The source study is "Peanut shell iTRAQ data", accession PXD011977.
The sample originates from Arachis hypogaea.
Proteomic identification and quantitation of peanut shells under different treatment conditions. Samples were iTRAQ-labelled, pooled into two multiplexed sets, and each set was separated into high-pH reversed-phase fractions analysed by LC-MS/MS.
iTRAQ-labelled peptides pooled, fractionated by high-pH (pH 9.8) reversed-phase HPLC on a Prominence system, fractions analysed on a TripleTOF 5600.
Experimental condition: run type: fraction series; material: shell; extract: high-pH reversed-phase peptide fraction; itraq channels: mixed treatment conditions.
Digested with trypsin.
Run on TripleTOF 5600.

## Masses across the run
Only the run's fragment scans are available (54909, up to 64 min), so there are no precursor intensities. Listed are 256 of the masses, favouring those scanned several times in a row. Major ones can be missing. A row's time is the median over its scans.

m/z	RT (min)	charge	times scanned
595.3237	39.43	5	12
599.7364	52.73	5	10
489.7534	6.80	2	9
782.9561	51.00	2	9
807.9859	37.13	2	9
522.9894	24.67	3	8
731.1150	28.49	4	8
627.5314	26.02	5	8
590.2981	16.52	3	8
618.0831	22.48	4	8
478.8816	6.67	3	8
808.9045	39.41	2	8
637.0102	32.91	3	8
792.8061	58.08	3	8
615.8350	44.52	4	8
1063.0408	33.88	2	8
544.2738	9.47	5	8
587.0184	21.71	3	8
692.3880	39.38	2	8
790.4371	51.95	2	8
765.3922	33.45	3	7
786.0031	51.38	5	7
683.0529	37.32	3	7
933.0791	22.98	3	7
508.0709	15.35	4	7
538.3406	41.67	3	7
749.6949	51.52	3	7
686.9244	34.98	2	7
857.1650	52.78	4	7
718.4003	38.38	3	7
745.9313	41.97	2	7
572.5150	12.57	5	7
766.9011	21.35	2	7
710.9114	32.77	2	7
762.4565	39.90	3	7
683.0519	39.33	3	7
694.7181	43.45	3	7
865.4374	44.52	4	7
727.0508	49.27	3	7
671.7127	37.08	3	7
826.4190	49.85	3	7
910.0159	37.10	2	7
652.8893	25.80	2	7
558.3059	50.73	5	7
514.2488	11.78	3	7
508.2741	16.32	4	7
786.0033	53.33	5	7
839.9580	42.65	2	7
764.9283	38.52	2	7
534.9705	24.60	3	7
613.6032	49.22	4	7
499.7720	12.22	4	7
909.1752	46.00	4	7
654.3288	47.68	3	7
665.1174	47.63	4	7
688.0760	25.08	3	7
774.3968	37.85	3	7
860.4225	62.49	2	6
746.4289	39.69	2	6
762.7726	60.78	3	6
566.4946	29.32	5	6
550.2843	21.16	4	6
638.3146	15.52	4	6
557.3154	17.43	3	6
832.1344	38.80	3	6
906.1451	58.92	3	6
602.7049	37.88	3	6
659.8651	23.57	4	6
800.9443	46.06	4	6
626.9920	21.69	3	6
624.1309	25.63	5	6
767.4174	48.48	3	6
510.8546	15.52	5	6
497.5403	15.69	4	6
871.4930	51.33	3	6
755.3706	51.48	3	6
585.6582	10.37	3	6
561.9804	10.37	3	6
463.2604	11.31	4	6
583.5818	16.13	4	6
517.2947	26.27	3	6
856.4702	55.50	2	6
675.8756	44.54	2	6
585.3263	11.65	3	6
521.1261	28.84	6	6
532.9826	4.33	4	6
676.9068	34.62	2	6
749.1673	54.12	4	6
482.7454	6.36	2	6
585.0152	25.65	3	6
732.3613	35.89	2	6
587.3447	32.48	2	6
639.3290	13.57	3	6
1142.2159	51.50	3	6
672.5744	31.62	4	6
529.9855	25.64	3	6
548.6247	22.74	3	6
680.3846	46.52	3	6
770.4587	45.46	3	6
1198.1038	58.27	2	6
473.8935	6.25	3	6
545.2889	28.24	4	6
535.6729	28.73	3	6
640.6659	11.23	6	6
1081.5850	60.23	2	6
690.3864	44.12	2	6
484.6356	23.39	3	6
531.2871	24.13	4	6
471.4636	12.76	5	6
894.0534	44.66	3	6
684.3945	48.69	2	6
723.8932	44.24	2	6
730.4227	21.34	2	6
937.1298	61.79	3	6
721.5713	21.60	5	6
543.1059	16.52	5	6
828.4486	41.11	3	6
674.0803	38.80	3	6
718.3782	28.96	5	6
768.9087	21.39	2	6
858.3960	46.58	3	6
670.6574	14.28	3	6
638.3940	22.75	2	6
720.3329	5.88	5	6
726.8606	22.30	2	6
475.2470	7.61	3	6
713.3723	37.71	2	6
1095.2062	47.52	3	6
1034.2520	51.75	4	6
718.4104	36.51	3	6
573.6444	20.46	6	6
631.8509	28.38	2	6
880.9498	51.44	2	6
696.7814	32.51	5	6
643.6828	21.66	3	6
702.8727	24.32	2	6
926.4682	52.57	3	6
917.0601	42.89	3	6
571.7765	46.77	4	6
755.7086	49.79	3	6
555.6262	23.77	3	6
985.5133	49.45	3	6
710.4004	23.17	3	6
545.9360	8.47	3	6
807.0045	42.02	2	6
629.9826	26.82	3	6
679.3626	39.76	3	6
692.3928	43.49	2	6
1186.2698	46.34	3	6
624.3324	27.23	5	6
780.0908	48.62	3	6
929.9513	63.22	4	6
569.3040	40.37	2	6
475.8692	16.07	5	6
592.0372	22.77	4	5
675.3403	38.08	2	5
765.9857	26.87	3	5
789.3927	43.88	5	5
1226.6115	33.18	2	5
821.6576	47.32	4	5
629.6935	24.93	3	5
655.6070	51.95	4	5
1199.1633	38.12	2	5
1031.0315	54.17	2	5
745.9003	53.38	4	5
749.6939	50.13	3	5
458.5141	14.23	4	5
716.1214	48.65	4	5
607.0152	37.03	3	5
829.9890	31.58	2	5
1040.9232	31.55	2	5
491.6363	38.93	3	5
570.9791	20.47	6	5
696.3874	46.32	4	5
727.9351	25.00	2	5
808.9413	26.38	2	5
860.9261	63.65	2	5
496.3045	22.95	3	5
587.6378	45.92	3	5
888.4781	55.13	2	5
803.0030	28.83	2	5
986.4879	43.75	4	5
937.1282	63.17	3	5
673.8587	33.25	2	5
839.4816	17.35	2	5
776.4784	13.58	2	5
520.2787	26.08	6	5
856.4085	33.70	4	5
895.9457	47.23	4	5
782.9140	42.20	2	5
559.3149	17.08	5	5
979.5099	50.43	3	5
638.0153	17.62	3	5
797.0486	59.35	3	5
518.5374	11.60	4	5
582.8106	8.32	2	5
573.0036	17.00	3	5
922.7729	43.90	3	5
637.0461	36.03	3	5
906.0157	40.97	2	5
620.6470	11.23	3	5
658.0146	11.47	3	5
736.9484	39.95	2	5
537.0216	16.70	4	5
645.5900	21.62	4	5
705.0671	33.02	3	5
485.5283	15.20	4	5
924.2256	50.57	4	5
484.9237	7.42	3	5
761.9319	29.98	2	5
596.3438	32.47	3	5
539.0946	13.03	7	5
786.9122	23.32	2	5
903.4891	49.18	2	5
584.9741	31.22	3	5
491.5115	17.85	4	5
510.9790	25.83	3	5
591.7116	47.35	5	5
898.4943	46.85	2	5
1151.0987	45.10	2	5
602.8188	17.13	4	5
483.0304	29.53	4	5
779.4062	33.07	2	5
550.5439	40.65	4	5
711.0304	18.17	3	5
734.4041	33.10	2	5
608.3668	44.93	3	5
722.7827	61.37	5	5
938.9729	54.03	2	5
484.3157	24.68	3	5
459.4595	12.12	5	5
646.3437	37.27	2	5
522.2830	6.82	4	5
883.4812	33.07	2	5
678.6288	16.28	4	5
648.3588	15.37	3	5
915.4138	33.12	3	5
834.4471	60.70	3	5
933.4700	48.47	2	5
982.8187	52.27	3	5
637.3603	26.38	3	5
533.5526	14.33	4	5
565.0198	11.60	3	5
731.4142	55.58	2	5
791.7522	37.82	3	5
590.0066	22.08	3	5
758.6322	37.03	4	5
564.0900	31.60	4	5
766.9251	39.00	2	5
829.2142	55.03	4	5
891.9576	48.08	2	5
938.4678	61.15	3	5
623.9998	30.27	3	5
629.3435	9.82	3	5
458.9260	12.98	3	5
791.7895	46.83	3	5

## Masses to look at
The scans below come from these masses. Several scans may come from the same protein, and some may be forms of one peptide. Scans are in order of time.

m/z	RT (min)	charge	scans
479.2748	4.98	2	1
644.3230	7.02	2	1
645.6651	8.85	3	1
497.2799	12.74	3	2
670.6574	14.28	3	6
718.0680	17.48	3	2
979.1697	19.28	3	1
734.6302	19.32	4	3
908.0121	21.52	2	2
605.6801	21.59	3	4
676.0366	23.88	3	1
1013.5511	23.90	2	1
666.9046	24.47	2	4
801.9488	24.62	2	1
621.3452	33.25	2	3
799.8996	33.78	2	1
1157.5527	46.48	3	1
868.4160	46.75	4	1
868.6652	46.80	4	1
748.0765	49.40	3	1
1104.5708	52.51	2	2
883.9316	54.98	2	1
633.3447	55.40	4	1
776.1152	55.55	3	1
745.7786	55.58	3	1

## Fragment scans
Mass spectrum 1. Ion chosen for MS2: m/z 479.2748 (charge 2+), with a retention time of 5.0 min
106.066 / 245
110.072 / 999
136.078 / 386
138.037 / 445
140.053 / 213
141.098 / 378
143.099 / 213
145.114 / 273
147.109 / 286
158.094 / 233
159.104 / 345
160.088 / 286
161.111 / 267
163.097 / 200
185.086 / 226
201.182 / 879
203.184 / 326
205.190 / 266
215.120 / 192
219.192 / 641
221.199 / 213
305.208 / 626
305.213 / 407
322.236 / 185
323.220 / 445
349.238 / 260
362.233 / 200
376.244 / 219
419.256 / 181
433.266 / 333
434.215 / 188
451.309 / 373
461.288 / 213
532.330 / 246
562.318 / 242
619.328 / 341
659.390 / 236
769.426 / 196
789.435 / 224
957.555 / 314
Peaks accounted for: none
Interpretation: unassigned

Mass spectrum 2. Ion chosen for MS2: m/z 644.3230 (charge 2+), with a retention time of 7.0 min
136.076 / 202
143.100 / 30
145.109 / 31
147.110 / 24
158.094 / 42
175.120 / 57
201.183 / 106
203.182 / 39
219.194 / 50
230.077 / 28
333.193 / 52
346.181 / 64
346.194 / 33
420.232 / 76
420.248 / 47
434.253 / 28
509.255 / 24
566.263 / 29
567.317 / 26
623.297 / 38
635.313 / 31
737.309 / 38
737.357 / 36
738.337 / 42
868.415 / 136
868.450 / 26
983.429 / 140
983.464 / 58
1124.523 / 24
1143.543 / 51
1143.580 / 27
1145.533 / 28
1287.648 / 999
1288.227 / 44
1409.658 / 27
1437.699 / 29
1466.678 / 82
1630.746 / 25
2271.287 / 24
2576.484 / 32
Peaks accounted for: y1 = 175.120, y3 = 333.193, y8 = 868.415, b1 = 420.232, b2 = 567.317, y1-NH3 = 158.094, precursor-H2O++ = 635.313
Interpretation: [iTRAQ8plex]-DFSTAESAR
Confidence: fairly high, 90%

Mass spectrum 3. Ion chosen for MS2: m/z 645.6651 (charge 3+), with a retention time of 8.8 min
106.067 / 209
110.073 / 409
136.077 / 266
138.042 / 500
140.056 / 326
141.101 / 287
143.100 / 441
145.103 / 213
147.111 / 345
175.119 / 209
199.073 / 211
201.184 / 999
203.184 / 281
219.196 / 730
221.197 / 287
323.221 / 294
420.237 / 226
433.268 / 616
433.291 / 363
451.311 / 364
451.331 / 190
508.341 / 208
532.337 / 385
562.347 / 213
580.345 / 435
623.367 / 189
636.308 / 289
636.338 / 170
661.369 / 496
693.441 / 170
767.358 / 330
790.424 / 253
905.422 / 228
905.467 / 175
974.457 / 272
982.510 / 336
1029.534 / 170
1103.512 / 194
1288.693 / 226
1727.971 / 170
Peaks accounted for: y1 = 451.311, y2 = 508.341, y3 = 623.367, y7 = 982.510, b1 = 420.237, b3 = 636.308, b4 = 767.358
Interpretation: [iTRAQ8plex]-DSEMLASGSQDGK[iTRAQ8plex] selected as M+2
Confidence: high, 99%

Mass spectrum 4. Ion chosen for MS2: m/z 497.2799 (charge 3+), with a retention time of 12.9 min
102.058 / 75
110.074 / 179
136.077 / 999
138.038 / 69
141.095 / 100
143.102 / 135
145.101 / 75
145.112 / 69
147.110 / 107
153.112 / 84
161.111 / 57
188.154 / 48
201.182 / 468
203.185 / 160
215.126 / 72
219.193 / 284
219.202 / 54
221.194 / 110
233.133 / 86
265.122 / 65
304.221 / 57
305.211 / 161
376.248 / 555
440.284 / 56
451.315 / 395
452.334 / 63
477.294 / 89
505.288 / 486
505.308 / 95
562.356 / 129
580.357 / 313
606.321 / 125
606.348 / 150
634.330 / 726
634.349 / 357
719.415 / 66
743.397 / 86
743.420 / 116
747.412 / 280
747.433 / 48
Peaks accounted for: y1 = 451.315, y2 = 580.357, y3 = 743.420, b1 = 376.248, b2 = 505.288, b3 = 634.330, b4 = 747.412, a2 = 477.294, a4 = 719.415, imm(Y) = 136.077, cleaved tag = 305.211
Interpretation: [iTRAQ8plex]-AEELYEK[iTRAQ8plex]
Confidence: fairly high, 90%

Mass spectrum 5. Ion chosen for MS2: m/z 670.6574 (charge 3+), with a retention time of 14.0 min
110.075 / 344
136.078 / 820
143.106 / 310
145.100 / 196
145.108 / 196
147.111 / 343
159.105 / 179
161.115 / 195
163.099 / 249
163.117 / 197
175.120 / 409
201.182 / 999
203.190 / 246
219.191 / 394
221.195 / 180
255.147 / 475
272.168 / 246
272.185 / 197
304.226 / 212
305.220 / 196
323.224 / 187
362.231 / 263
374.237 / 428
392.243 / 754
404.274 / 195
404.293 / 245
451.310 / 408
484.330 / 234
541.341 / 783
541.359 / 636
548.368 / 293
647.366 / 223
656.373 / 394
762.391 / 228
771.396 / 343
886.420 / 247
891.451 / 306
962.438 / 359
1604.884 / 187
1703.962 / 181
Peaks accounted for: y1 = 175.120, y2 = 272.168, y4 = 484.330, y5 = 541.341, y6 = 656.373, y7 = 771.396, b1 = 392.243, b4 = 647.366, b5 = 762.391, b6 = 891.451, y2-NH3 = 255.147, imm(Y) = 136.078
Interpretation: [iTRAQ8plex]-SPTGN[Deamidated]EAYNDN[Deamidated]GLVPR
Confidence: low, 50%
Other possibilities: [iTRAQ8plex]-SPTGNEAYN[Deamidated]DN[Deamidated]GLVPR, low, 45%
The fragments leave the site open.

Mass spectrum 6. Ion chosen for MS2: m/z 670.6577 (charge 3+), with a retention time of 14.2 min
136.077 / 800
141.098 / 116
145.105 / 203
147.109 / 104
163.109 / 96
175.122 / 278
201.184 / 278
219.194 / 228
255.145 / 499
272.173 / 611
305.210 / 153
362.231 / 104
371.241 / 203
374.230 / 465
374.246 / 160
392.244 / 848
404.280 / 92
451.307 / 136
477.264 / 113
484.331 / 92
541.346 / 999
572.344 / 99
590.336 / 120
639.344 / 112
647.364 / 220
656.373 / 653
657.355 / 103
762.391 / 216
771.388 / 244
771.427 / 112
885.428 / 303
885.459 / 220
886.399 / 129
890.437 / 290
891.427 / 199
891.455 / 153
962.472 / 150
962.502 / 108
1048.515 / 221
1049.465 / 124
Peaks accounted for: y1 = 175.122, y2 = 272.173, y3 = 371.241, y4 = 484.331, y5 = 541.346, y6 = 656.373, y7 = 771.388, y8 = 885.428, y9 = 1048.515, b1 = 392.244, b3 = 590.336, b4 = 647.364, b5 = 762.391, b6 = 891.427, b7 = 962.472, y2-NH3 = 255.145, y6-NH3 = 639.344, b3-H2O = 572.344, imm(Y) = 136.077, cleaved tag = 305.210
Interpretation: [iTRAQ8plex]-SPTGN[Deamidated]EAYNDN[Deamidated]GLVPR
Confidence: high, 99%

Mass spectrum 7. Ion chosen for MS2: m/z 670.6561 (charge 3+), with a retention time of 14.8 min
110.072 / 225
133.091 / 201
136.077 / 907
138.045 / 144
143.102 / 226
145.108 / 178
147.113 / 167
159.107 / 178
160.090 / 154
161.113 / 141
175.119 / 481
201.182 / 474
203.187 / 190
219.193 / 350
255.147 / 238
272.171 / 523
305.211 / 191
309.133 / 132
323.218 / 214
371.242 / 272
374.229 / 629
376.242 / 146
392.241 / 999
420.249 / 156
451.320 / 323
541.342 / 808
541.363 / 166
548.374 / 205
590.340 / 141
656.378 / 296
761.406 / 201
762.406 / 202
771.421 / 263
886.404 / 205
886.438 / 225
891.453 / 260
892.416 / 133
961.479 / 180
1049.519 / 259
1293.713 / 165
Same precursor as scan 6. A modification may sit on another residue here, which would move the fragments between the two sites. Shared peaks include scan 6's b1, b3, y1, y2, y3, y5 and y6.
Peaks accounted for: y1 = 175.119, y2 = 272.171, y3 = 371.242, y5 = 541.342, y6 = 656.378, y8 = 886.438, b1 = 392.241, b3 = 590.340, b5 = 761.406, b7 = 961.479, y2-NH3 = 255.147, imm(Y) = 136.077, cleaved tag = 305.211
Interpretation: [iTRAQ8plex]-SPTGNEAYN[Deamidated]DN[Deamidated]GLVPR
Confidence: medium, 80%
Other possibilities: [iTRAQ8plex]-SPTGNEAYNDN[Deamidated]GLVPR selected as M+1, very low, 15%
Deamidation and a 13C precursor both add about 1 Da.

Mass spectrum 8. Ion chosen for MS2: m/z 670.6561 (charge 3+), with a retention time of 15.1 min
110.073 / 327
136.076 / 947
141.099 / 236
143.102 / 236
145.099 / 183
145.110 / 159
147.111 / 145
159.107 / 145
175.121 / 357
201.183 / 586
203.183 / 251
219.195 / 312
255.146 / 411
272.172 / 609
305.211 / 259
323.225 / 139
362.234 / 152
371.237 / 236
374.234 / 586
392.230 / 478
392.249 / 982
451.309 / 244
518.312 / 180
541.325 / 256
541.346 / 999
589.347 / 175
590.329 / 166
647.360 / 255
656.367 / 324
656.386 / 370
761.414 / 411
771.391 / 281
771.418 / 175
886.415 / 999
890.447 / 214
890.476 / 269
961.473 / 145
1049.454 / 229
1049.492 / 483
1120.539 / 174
Same precursor as scan 6. A modification may sit on another residue here, which would move the fragments between the two sites. Shared peaks include that scan's b1, b4, y1, y2, y3, y5, y6 and y7.
Peaks accounted for: y1 = 175.121, y2 = 272.172, y3 = 371.237, y5 = 541.346, y6 = 656.367, y7 = 771.391, y8 = 886.415, y9 = 1049.492, y10 = 1120.539, b1 = 392.249, b4 = 647.360, b5 = 761.414, b6 = 890.447, b7 = 961.473, y2-NH3 = 255.146, imm(Y) = 136.076, cleaved tag = 305.211
Interpretation: [iTRAQ8plex]-SPTGNEAYN[Deamidated]DN[Deamidated]GLVPR
Confidence: high, 99%

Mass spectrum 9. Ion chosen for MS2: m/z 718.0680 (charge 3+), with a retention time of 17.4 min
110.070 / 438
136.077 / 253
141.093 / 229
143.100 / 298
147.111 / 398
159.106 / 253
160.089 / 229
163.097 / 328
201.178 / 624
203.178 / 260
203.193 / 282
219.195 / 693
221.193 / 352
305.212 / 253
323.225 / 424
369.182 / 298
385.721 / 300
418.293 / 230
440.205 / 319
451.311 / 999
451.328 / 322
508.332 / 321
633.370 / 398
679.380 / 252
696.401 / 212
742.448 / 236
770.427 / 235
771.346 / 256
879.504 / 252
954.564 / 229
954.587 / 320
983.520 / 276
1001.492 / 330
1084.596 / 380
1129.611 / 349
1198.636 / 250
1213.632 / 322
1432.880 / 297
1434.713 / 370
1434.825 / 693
Peaks accounted for: y1 = 451.311, y2 = 508.332, b5++ = 385.721, b7 = 954.564, y4-NH3 = 679.380, y7-NH3 = 1084.596, imm(H) = 110.070, imm(Y) = 136.077, cleaved tag = 305.212
Interpretation: [iTRAQ8plex]-GTIGHIAPEYLSTGK[iTRAQ8plex]
Confidence: very low, 30%
Other possibilities: [iTRAQ8plex]-PNQK[iTRAQ8plex]SYSGETK[iTRAQ8plex] selected as M+1, very low, 5%; something else, medium, 65%
More than one peptide fits the precursor and some of the fragments.

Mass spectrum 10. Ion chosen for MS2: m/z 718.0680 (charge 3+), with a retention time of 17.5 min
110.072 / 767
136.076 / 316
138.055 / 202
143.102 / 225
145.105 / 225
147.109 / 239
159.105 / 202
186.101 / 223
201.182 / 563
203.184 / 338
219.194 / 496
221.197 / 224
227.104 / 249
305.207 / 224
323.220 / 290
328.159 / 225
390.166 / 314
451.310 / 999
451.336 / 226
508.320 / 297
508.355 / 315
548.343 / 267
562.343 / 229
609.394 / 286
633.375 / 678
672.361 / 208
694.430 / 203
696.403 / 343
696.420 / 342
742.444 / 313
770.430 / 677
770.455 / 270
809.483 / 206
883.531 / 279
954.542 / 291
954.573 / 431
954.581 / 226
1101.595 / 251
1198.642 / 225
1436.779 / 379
Peaks accounted for: y1 = 451.310, y3 = 609.394, y4 = 696.420, y7 = 1101.595, y8 = 1198.642, b5 = 770.455, b6 = 883.531, b7 = 954.573, b10++ = 672.361, y6-H2O = 954.542, int. PEY = 390.166, imm(H) = 110.072, imm(Y) = 136.076
Interpretation: [iTRAQ8plex]-GTIGHIAPEYLSTGK[iTRAQ8plex]
Confidence: high, 99%

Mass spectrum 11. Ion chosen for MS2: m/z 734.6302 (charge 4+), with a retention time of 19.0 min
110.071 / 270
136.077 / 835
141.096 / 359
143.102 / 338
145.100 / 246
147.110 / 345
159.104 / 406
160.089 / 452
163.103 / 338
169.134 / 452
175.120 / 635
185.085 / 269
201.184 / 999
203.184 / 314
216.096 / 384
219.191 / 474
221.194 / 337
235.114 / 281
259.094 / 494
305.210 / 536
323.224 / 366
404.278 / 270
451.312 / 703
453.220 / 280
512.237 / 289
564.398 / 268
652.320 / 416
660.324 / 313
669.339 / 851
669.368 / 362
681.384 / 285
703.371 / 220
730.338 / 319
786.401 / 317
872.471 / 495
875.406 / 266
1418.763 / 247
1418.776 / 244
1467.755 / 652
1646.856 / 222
Peaks accounted for: y1 = 175.120, y5 = 669.339, y8++ = 681.384, y9 = 1418.776, y12++ = 872.471, b7 = 730.338, y5-NH3 = 652.320, b8-H2O = 875.406, imm(H) = 110.071, imm(Y) = 136.077, cleaved tag = 305.210
Interpretation: LSQSQADYISVPVEGPYK[iTRAQ8plex]PPHYR
Confidence: fairly high, 90%

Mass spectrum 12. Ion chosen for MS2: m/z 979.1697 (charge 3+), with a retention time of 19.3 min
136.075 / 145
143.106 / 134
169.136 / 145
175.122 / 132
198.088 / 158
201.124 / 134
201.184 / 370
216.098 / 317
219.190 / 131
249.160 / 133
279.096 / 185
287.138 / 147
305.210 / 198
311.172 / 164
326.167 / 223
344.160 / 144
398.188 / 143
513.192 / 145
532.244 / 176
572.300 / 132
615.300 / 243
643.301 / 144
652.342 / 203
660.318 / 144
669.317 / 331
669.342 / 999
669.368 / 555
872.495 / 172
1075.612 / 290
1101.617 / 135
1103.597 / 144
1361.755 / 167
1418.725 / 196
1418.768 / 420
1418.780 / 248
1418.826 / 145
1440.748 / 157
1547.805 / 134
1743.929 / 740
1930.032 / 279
Same neutral mass as scan 11, at another charge and at about the same time. The peaks in common include scan 11's y1, y5 and y9.
Peaks accounted for: y1 = 175.122, y4 = 572.300, y5 = 669.342, y8 = 1361.755, y9 = 1418.780, y10 = 1547.805, y12 = 1743.929, y14 = 1930.032, y16++ = 1103.597, b2 = 201.124, b6 = 615.300, b3-H2O = 311.172, int. PVE = 326.167, int. PVEGPY = 643.301, imm(Y) = 136.075, cleaved tag = 305.210
Interpretation: LSQSQADYISVPVEGPYK[iTRAQ8plex]PPHYR
Confidence: high, 99%

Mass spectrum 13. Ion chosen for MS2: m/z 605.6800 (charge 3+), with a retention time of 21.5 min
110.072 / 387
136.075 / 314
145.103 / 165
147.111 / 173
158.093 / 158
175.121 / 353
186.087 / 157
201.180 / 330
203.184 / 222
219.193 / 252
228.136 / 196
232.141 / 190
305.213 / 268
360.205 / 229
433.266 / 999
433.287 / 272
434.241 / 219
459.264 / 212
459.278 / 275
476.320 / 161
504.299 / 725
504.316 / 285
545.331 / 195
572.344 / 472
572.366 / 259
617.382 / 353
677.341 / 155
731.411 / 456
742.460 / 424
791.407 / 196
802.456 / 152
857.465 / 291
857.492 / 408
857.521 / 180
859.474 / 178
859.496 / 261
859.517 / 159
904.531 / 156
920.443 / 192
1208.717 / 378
Peaks accounted for: y1 = 175.121, y2 = 232.141, y3 = 360.205, y4 = 459.264, y5 = 572.344, y7 = 742.460, y8 = 857.492, b1 = 433.266, b2 = 504.316, b3 = 617.382, b6 = 859.496, y1-NH3 = 158.093, a2 = 476.320, int. AGV = 228.136, cleaved tag = 305.213
Interpretation: [iTRAQ8plex]-QAINAGVDGIIVQGR
Confidence: high, 99%

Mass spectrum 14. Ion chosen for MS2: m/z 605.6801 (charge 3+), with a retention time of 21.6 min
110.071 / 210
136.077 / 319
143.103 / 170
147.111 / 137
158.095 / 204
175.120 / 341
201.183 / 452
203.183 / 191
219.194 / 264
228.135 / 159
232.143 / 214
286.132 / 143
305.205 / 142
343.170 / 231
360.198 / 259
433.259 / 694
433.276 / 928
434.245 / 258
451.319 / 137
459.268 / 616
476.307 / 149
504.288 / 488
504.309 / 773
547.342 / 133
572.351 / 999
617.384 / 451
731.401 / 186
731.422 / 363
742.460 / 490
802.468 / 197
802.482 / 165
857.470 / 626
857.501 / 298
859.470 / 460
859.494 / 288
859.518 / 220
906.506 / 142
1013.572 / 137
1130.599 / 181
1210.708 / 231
Same precursor as scan 13 and at about the same time. Recurring here: that scan's b3, b6, y1, y2, y3, y4, y5 and y7.
Peaks accounted for: y1 = 175.120, y2 = 232.143, y3 = 360.198, y4 = 459.268, y5 = 572.351, y7 = 742.460, y8 = 857.470, y10 = 1013.572, b1 = 433.276, b2 = 504.309, b3 = 617.384, b4 = 731.422, b5 = 802.468, b6 = 859.494, b9 = 1130.599, y1-NH3 = 158.095, y3-NH3 = 343.170, a2 = 476.307, int. IN = 228.135
Interpretation: [iTRAQ8plex]-QAINAGVDGIIVQGR
Confidence: high, 99%

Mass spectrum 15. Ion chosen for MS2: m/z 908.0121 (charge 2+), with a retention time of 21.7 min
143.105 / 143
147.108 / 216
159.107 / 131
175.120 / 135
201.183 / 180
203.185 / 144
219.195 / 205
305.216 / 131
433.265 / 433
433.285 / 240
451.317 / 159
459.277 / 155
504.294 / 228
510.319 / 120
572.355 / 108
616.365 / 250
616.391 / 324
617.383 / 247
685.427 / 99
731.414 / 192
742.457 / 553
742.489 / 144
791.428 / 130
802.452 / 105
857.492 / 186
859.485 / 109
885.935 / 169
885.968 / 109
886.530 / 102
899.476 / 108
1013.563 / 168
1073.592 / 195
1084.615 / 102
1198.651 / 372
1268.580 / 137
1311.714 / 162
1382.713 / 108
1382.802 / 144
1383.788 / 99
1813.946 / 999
Same neutral mass as scan 13, in a different charge state and at about the same time. Shared peaks include that scan's b1, b3, b6, y1, y5, y7 and y8.
Peaks accounted for: y1 = 175.120, y5 = 572.355, y6 = 685.427, y7 = 742.457, y8 = 857.492, y10 = 1013.563, y11 = 1084.615, y12 = 1198.651, y13 = 1311.714, y14 = 1382.802, b1 = 433.265, b3 = 617.383, b6 = 859.485, b8 = 1073.592
Interpretation: [iTRAQ8plex]-QAINAGVDGIIVQGR
Confidence: high, 99%

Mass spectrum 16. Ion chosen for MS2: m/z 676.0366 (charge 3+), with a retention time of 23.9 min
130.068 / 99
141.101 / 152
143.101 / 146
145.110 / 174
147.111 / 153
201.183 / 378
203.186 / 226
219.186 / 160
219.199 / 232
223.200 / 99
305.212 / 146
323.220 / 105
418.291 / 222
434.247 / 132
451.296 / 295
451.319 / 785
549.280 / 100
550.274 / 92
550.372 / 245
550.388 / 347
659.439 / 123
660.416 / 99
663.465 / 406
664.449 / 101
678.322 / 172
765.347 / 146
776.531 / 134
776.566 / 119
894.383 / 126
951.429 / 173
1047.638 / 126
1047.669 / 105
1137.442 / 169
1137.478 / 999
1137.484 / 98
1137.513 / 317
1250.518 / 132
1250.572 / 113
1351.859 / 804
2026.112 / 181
Peaks accounted for: y1 = 451.319, y2 = 550.388, y3 = 663.465, y4 = 776.566, b1 = 434.247, b2 = 549.280, b3 = 678.322, b4 = 765.347, b5 = 894.383, b6 = 951.429, b8 = 1137.484, b9 = 1250.572, precursor = 2026.112, cleaved tag = 305.212
Interpretation: [iTRAQ8plex]-EDESEGADILLVK[iTRAQ8plex]
Confidence: high, 99%

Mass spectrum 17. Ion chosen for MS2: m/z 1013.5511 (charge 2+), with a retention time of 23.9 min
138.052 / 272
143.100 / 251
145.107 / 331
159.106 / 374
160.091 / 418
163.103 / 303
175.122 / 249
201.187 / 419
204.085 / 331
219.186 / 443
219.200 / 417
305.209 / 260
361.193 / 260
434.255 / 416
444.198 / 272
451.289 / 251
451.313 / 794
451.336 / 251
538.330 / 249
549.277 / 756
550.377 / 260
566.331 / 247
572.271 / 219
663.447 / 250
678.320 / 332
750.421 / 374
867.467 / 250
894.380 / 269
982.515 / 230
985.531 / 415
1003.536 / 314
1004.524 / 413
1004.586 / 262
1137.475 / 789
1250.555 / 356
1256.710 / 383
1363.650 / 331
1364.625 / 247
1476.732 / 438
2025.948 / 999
Same neutral mass as scan 16, in a different charge state and at about the same time. The peaks in common include scan 16's b1, b2, b3, b5, b8, b9, y1 and y2.
Peaks accounted for: y1 = 451.313, y2 = 550.377, b1 = 434.255, b2 = 549.277, b3 = 678.320, b5 = 894.380, b8 = 1137.475, b9 = 1250.555, b10 = 1363.650, b11 = 1476.732, cleaved tag = 305.209
Interpretation: [iTRAQ8plex]-EDESEGADILLVK[iTRAQ8plex]
Confidence: high, 99%

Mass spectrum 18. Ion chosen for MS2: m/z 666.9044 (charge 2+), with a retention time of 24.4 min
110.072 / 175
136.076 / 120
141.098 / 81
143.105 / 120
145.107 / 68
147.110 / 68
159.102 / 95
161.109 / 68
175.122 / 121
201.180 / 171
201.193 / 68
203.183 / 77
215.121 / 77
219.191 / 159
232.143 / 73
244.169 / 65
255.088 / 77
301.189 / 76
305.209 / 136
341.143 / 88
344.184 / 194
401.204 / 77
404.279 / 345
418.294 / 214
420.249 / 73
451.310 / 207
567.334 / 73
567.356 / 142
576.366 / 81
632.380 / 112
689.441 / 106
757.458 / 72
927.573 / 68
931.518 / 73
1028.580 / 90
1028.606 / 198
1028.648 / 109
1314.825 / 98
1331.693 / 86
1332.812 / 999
Peaks accounted for: y1 = 175.122, y2 = 232.143, y7 = 757.458, y9 = 927.573, b3 = 576.366, b4 = 689.441
Interpretation: [iTRAQ8plex]-TGIIVLAEGR
Confidence: medium, 80%
Other possibilities: something else, very low, 20%

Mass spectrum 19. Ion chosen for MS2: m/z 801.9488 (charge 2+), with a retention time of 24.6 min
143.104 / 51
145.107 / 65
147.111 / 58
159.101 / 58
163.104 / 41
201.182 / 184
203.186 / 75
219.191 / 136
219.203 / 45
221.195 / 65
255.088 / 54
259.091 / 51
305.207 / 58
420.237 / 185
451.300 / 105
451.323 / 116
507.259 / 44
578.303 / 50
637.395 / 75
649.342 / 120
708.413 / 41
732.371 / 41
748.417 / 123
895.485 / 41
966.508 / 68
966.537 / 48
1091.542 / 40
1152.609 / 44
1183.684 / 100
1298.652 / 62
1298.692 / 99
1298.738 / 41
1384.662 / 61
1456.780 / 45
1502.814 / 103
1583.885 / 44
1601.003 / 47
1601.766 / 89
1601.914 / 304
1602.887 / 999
Peaks accounted for: y1 = 451.323, y2 = 637.395, y8 = 1183.684, b1 = 420.237, b3 = 578.303, b4 = 649.342, b5 = 748.417, b6 = 895.485, b7 = 966.508, b8 = 1152.609
Interpretation: [iTRAQ8plex]-DSAAVFAWK[iTRAQ8plex]
Confidence: high, 99%

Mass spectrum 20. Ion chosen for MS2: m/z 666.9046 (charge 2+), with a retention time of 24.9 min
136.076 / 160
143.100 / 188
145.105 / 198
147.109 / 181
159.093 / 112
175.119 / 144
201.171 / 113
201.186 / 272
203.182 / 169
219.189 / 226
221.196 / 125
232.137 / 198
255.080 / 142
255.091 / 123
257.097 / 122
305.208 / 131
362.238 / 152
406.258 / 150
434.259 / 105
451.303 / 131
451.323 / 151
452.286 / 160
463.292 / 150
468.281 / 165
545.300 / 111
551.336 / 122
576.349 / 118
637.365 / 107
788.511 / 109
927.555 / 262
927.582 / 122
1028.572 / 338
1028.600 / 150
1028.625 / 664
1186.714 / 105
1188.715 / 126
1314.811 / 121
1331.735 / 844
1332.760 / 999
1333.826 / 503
Peaks accounted for: y1 = 175.119, y2 = 232.137, y5 = 545.300, y9 = 927.555, b1 = 406.258, b5 = 788.511, cleaved tag = 305.208
Interpretation: [iTRAQ8plex]-TGIIVLAEGR
Confidence: medium, 70%
Other possibilities: something else, very low, 30%

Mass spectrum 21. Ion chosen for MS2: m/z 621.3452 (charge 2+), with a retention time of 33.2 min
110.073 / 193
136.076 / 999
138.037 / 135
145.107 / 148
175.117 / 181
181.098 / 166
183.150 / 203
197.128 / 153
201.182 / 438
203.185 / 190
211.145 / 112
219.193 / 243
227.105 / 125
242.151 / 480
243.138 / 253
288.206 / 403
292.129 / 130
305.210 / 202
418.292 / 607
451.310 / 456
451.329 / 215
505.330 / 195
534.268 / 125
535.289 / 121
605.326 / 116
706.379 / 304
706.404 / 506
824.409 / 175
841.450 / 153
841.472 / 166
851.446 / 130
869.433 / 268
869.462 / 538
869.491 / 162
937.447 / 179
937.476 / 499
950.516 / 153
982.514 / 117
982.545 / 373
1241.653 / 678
Peaks accounted for: y1 = 175.117, y2 = 288.206, y6 = 824.409, b1 = 418.292
Interpretation: [iTRAQ8plex]-LFEMELR
Confidence: low, 55%
Other possibilities: something else, low, 45%

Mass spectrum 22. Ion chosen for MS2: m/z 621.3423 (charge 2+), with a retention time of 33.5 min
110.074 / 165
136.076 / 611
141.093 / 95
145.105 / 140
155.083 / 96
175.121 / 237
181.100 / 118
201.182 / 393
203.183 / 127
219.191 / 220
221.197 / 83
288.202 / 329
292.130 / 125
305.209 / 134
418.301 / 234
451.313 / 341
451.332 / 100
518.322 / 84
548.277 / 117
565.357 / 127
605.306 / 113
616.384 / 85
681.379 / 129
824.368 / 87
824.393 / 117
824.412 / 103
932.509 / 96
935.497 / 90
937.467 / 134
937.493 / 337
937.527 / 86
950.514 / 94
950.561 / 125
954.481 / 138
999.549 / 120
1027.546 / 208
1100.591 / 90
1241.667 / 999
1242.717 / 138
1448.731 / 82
Peaks accounted for: y1 = 175.121, y2 = 288.202, y4 = 548.277, y6 = 824.393, b1 = 418.301, b2 = 565.357, b5 = 954.481, cleaved tag = 305.209
Interpretation: [iTRAQ8plex]-LFEMELR
Confidence: high, 99%

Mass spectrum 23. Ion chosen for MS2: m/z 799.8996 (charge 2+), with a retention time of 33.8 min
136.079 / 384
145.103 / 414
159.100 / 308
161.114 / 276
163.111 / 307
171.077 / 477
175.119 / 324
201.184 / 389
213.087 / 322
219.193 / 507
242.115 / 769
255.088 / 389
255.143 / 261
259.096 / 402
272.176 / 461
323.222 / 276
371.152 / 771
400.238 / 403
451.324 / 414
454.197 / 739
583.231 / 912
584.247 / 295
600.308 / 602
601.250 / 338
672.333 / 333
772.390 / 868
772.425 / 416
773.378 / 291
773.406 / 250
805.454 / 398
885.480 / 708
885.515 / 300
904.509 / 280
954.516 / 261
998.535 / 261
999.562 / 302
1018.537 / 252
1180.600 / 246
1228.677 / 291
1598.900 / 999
Peaks accounted for: y1 = 175.119, y2 = 272.176, y3 = 400.238, y5 = 600.308, y7 = 772.390, y8 = 885.480, y11 = 1228.677, b2 = 171.077, b3 = 242.115, b4 = 371.152, b6 = 601.250, y2-NH3 = 255.143, b5-H2O = 454.197, b6-H2O = 583.231
Interpretation: [Acetyl]-GAAETELLTAAEQPR
Confidence: high, 99%

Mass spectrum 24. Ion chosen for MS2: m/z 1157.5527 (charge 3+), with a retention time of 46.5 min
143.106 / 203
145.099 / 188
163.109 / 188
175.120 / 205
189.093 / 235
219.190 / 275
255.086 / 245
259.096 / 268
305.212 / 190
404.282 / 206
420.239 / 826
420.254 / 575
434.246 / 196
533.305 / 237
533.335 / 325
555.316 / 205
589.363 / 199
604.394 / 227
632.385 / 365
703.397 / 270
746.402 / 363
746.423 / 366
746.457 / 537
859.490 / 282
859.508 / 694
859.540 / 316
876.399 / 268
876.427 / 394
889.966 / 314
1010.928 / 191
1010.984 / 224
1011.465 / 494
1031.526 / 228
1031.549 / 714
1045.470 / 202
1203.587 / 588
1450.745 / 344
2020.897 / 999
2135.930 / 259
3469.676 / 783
Peaks accounted for: y1 = 175.120, y6 = 703.397, y7 = 859.490, y9 = 1031.549, y11 = 1203.587, y17++ = 876.399, y20 = 2020.897, b1 = 420.239, b3 = 632.385, b4 = 746.423, b5 = 859.508, a3 = 604.394, precursor = 3469.676, cleaved tag = 305.212
Interpretation: [iTRAQ8plex]-DLVNILYAENGPDFGAASDGDGDRNMILGR selected as M+1
Confidence: medium, 70%
Other possibilities: [iTRAQ8plex]-DLVNILYAEN[Deamidated]GPDFGAASDGDGN[Deamidated]RNMILGR, very low, 20%; something else, very low, 10%
More than one peptide fits the precursor and some of the fragments.

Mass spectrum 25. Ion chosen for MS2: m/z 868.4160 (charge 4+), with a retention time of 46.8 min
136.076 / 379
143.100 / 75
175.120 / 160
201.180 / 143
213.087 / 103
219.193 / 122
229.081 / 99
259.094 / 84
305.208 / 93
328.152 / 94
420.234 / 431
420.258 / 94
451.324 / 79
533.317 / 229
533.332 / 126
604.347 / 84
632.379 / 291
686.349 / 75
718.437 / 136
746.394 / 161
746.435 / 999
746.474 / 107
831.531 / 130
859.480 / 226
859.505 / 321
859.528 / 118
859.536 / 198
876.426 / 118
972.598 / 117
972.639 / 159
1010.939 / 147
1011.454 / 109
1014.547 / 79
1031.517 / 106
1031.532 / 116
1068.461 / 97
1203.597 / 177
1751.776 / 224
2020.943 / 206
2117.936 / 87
Peaks accounted for: y1 = 175.120, y7 = 859.505, y9 = 1031.532, y11 = 1203.597, y17++ = 876.426, y20 = 2020.943, b1 = 420.234, b2 = 533.317, b4 = 746.435, b5 = 859.528, b6 = 972.598, y21-NH3 = 2117.936, a5 = 831.531, int. PD = 213.087, imm(Y) = 136.076
Interpretation: [iTRAQ8plex]-DLVNILYAENGPDFGAASDGDGDRNMILGR selected as M+1
Confidence: medium, 75%
Other possibilities: [iTRAQ8plex]-DLVNILYAEN[Deamidated]GPDFGAASDGDGN[Deamidated]RNMILGR, very low, 5%; something else, very low, 20%
More than one peptide fits the precursor and some of the fragments.

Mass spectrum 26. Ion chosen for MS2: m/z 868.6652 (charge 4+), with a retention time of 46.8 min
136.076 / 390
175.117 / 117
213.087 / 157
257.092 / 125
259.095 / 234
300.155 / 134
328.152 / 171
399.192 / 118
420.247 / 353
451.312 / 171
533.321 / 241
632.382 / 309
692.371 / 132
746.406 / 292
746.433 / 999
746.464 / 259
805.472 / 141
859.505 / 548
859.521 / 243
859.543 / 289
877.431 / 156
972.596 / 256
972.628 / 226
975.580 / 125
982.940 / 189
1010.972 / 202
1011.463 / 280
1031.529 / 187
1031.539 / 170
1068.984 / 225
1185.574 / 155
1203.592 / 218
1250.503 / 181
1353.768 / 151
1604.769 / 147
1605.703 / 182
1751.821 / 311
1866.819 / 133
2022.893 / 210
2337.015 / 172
Peaks accounted for: y1 = 175.117, y7 = 859.505, y9 = 1031.539, y11 = 1203.592, y16 = 1604.769, y17 = 1751.821, y18 = 1866.819, y20++ = 1010.972, b1 = 420.247, b2 = 533.321, b3 = 632.382, b4 = 746.433, b5 = 859.521, b6 = 972.596, y11-H2O = 1185.574, int. PD = 213.087, imm(Y) = 136.076
Interpretation: [iTRAQ8plex]-DLVNILYAEN[Deamidated]GPDFGAASDGDGDRNMILGR selected as M+1
Confidence: fairly high, 85%
Other possibilities: [iTRAQ8plex]-DLVNILYAENGPDFGAASDGDGDRNMILGR selected as M+2, very low, 5%
Deamidation and a 13C precursor both add about 1 Da.

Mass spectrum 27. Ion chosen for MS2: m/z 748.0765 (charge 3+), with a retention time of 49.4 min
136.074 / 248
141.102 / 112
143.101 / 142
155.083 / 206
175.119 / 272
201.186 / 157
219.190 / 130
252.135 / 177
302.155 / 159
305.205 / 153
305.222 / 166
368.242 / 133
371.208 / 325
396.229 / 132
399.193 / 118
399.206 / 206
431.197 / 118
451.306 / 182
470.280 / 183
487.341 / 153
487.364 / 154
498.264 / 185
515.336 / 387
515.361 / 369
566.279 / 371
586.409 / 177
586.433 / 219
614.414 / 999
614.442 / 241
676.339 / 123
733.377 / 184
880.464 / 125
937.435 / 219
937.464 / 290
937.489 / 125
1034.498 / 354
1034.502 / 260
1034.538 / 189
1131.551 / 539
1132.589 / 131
Peaks accounted for: y1 = 175.119, y6 = 676.339, y7 = 733.377, y9 = 937.464, y10 = 1034.502, y11 = 1131.551, y11++ = 566.279, b2 = 515.336, b3 = 614.414, a3 = 586.409, int. PPG = 252.135, int. PPGFV = 498.264
Interpretation: [iTRAQ8plex]-PLVPPGFVPPGFGGAMLER
Confidence: fairly high, 90%

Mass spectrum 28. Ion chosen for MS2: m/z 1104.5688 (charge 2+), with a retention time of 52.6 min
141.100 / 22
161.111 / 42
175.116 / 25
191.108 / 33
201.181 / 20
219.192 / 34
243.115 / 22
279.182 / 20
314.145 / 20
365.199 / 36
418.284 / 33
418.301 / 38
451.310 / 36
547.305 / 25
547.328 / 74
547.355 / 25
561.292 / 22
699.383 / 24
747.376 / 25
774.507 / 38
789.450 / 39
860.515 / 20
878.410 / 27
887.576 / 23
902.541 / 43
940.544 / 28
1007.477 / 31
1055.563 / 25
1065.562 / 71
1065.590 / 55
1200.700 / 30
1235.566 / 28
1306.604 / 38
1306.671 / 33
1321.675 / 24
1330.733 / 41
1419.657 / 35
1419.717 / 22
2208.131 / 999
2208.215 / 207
Peaks accounted for: y1 = 175.116, y7 = 747.376, y8 = 878.410, y9 = 1007.477, y11 = 1235.566, y12 = 1306.604, y13 = 1419.717, b1 = 418.301, b2 = 547.328, b4 = 789.450, b5 = 902.541, b9 = 1330.733, precursor = 2208.131
Interpretation: [iTRAQ8plex]-LEIELAEVEMPGLMSSR
Confidence: high, 99%

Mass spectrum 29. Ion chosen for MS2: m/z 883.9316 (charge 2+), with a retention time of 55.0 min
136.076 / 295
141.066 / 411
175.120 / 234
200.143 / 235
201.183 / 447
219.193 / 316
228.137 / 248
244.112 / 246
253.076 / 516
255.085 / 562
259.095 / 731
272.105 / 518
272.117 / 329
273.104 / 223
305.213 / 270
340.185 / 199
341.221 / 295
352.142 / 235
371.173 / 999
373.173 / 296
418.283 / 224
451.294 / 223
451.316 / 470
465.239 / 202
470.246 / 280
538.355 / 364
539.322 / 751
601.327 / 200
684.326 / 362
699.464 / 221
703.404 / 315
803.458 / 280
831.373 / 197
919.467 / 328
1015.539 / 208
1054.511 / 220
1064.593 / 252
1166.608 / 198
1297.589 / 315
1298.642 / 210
Peaks accounted for: none
Interpretation: none found

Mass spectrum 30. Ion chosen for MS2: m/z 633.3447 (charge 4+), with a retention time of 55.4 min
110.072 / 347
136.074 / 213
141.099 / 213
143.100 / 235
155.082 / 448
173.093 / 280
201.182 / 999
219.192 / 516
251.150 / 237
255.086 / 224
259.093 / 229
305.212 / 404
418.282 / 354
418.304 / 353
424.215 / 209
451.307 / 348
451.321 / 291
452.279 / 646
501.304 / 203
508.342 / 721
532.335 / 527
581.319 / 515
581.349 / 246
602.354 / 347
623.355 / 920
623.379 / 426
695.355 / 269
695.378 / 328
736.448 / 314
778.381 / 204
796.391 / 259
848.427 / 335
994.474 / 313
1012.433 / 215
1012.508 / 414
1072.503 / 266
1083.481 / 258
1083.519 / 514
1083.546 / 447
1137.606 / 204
Peaks accounted for: y1 = 451.321, y2 = 508.342, y3 = 623.355, y4 = 736.448, y7++ = 532.335, b1 = 452.279, b2 = 581.319, b3 = 695.378, b6 = 1012.508, b7 = 1083.519, b6-H2O = 994.474, cleaved tag = 305.212
Interpretation: [iTRAQ8plex]-FENTSEALEAATLLIDGK[iTRAQ8plex]
Confidence: high, 99%

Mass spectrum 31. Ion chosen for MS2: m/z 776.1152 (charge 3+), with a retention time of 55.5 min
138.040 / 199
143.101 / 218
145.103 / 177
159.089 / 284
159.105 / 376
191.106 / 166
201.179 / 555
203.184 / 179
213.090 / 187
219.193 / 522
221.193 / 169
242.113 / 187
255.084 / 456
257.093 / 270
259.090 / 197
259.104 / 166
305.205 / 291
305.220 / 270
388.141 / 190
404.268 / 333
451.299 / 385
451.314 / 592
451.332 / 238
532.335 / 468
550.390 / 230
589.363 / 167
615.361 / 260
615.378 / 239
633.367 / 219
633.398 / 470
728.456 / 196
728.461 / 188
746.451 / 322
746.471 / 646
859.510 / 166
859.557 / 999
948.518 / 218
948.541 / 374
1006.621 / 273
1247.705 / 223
Peaks accounted for: y1 = 451.314, y2 = 550.390, y5 = 948.541, b2 = 532.335, b3 = 633.398, b4 = 746.471, b5 = 859.557, b6 = 1006.621, b3-H2O = 615.378, b4-H2O = 728.461, imm(W) = 159.089
Interpretation: [iTRAQ8plex]-VQTLLFSATLPDWVK[iTRAQ8plex]
Confidence: high, 99%

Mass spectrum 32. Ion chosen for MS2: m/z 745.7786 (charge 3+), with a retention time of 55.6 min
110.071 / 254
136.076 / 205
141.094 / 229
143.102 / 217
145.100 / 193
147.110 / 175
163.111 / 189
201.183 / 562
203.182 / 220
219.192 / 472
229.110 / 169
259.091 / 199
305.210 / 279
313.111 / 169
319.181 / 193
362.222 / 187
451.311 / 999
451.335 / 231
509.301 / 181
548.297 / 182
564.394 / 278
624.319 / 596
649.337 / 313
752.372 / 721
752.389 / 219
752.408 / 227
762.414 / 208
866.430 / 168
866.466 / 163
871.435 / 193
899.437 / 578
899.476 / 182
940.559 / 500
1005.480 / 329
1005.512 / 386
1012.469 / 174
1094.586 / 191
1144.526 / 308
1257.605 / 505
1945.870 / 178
Peaks accounted for: y1 = 451.311, y2 = 564.394, b3 = 649.337, b6 = 1005.512, cleaved tag = 305.210
Interpretation: [iTRAQ8plex]-TNELQDIVVLELLK[iTRAQ8plex]
Confidence: medium, 65%
Other possibilities: something else, very low, 35%

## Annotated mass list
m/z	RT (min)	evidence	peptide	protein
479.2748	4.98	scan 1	unknown	-
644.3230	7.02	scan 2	[iTRAQ8plex]-DFSTAESAR	Nop domain-containing protein (A0A445E2V1)
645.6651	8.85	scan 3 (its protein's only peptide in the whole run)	[iTRAQ8plex]-DSEMLASGSQDGK[iTRAQ8plex] selected as M+2	WD40 repeat-containing protein SMU1 (A0A445AL57) (rests on one peptide)
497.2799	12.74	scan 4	[iTRAQ8plex]-AEELYEK[iTRAQ8plex]	Adenosylhomocysteinase (A0A444ZRU7)
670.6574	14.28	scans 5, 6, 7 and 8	[iTRAQ8plex]-SPTGNEAYN[Deamidated]DN[Deamidated]GLVPR	Delta-aminolevulinic acid dehydratase (A0A445CA05)
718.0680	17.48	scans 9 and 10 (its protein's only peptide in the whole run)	[iTRAQ8plex]-GTIGHIAPEYLSTGK[iTRAQ8plex]	non-specific serine/threonine protein kinase (A0A445BAG4) (rests on one peptide)
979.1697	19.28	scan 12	LSQSQADYISVPVEGPYK[iTRAQ8plex]PPHYR	Adenosylhomocysteinase (A0A444ZRU7)
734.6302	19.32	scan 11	LSQSQADYISVPVEGPYK[iTRAQ8plex]PPHYR	Adenosylhomocysteinase (A0A444ZRU7)
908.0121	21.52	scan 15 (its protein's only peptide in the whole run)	[iTRAQ8plex]-QAINAGVDGIIVQGR	Nitronate monooxygenase domain-containing protein (A0A444WZ35) (rests on one peptide)
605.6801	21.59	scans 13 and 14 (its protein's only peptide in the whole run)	[iTRAQ8plex]-QAINAGVDGIIVQGR	Nitronate monooxygenase domain-containing protein (A0A444WZ35) (rests on one peptide)
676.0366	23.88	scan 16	[iTRAQ8plex]-EDESEGADILLVK[iTRAQ8plex]	Delta-aminolevulinic acid dehydratase (A0A445CA05)
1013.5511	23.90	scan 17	[iTRAQ8plex]-EDESEGADILLVK[iTRAQ8plex]	Delta-aminolevulinic acid dehydratase (A0A445CA05)
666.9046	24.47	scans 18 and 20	[iTRAQ8plex]-TGIIVLAEGR (uncertain)	Adenosylhomocysteinase (A0A444ZRU7), if the peptide is right
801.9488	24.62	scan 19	[iTRAQ8plex]-DSAAVFAWK[iTRAQ8plex]	Adenosylhomocysteinase (A0A444ZRU7)
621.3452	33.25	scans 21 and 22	[iTRAQ8plex]-LFEMELR	Uncharacterized protein (A0A445DCW0)
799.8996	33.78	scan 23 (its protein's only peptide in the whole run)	[Acetyl]-GAAETELLTAAEQPR	Elongator complex protein 3 (A0A445DWT6) (rests on one peptide)
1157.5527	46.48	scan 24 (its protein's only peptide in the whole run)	[iTRAQ8plex]-DLVNILYAENGPDFGAASDGDGDRNMILGR selected as M+1 (uncertain)	phosphoglucomutase (alpha-D-glucose-1,6-bisphosphate-dependent) (A0A6B9VF09), if the peptide is right (rests on one peptide)
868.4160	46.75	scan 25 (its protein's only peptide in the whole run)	[iTRAQ8plex]-DLVNILYAENGPDFGAASDGDGDRNMILGR selected as M+1 (uncertain)	phosphoglucomutase (alpha-D-glucose-1,6-bisphosphate-dependent) (A0A6B9VF09), if the peptide is right (rests on one peptide)
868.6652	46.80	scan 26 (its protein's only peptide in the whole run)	[iTRAQ8plex]-DLVNILYAEN[Deamidated]GPDFGAASDGDGDRNMILGR selected as M+1	phosphoglucomutase (alpha-D-glucose-1,6-bisphosphate-dependent) (A0A6B9VF09) (rests on one peptide)
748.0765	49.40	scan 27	[iTRAQ8plex]-PLVPPGFVPPGFGGAMLER	Uncharacterized protein (A0A445DCW0)
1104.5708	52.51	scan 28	[iTRAQ8plex]-LEIELAEVEMPGLMSSR	a variant or close relative of Adenosylhomocysteinase (A0A444ZRU7)
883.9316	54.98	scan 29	unknown	-
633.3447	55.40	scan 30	[iTRAQ8plex]-FENTSEALEAATLLIDGK[iTRAQ8plex]	Nop domain-containing protein (A0A445E2V1)
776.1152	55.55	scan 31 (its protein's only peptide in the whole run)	[iTRAQ8plex]-VQTLLFSATLPDWVK[iTRAQ8plex]	DEAD-box ATP-dependent RNA helicase 7 (A0A445D5G6) (rests on one peptide)
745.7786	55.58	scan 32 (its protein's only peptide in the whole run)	[iTRAQ8plex]-TNELQDIVVLELLK[iTRAQ8plex] (uncertain)	Uncharacterized protein (A0A445CX98), if the peptide is right (rests on one peptide)

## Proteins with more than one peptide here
- Scans 2 and 30: 2 peptides of Nop domain-containing protein (Ahy_A03g016320, A0A445E2V1). These scans cover residues 31-39 and 50-67 of its 553 residues.
- Scans 4, 11, 12, 19 and 28: 4 peptides of Adenosylhomocysteinase (Ahy_B03g061767, A0A444ZRU7) or of its close relatives. Scans 18 and 20 may belong here too.
- Scans 5, 6, 7, 8, 16 and 17: 2 peptides of Delta-aminolevulinic acid dehydratase (Ahy_A07g033747, A0A445CA05). These scans cover residues 199-214 and 350-362 of its 441 residues.
- Scans 22 and 27: 2 peptides of Uncharacterized protein (Ahy_A04g018106, A0A445DCW0). These scans cover residues 295-313 and 999-1005 of its 1033 residues. Scan 21 may belong here too.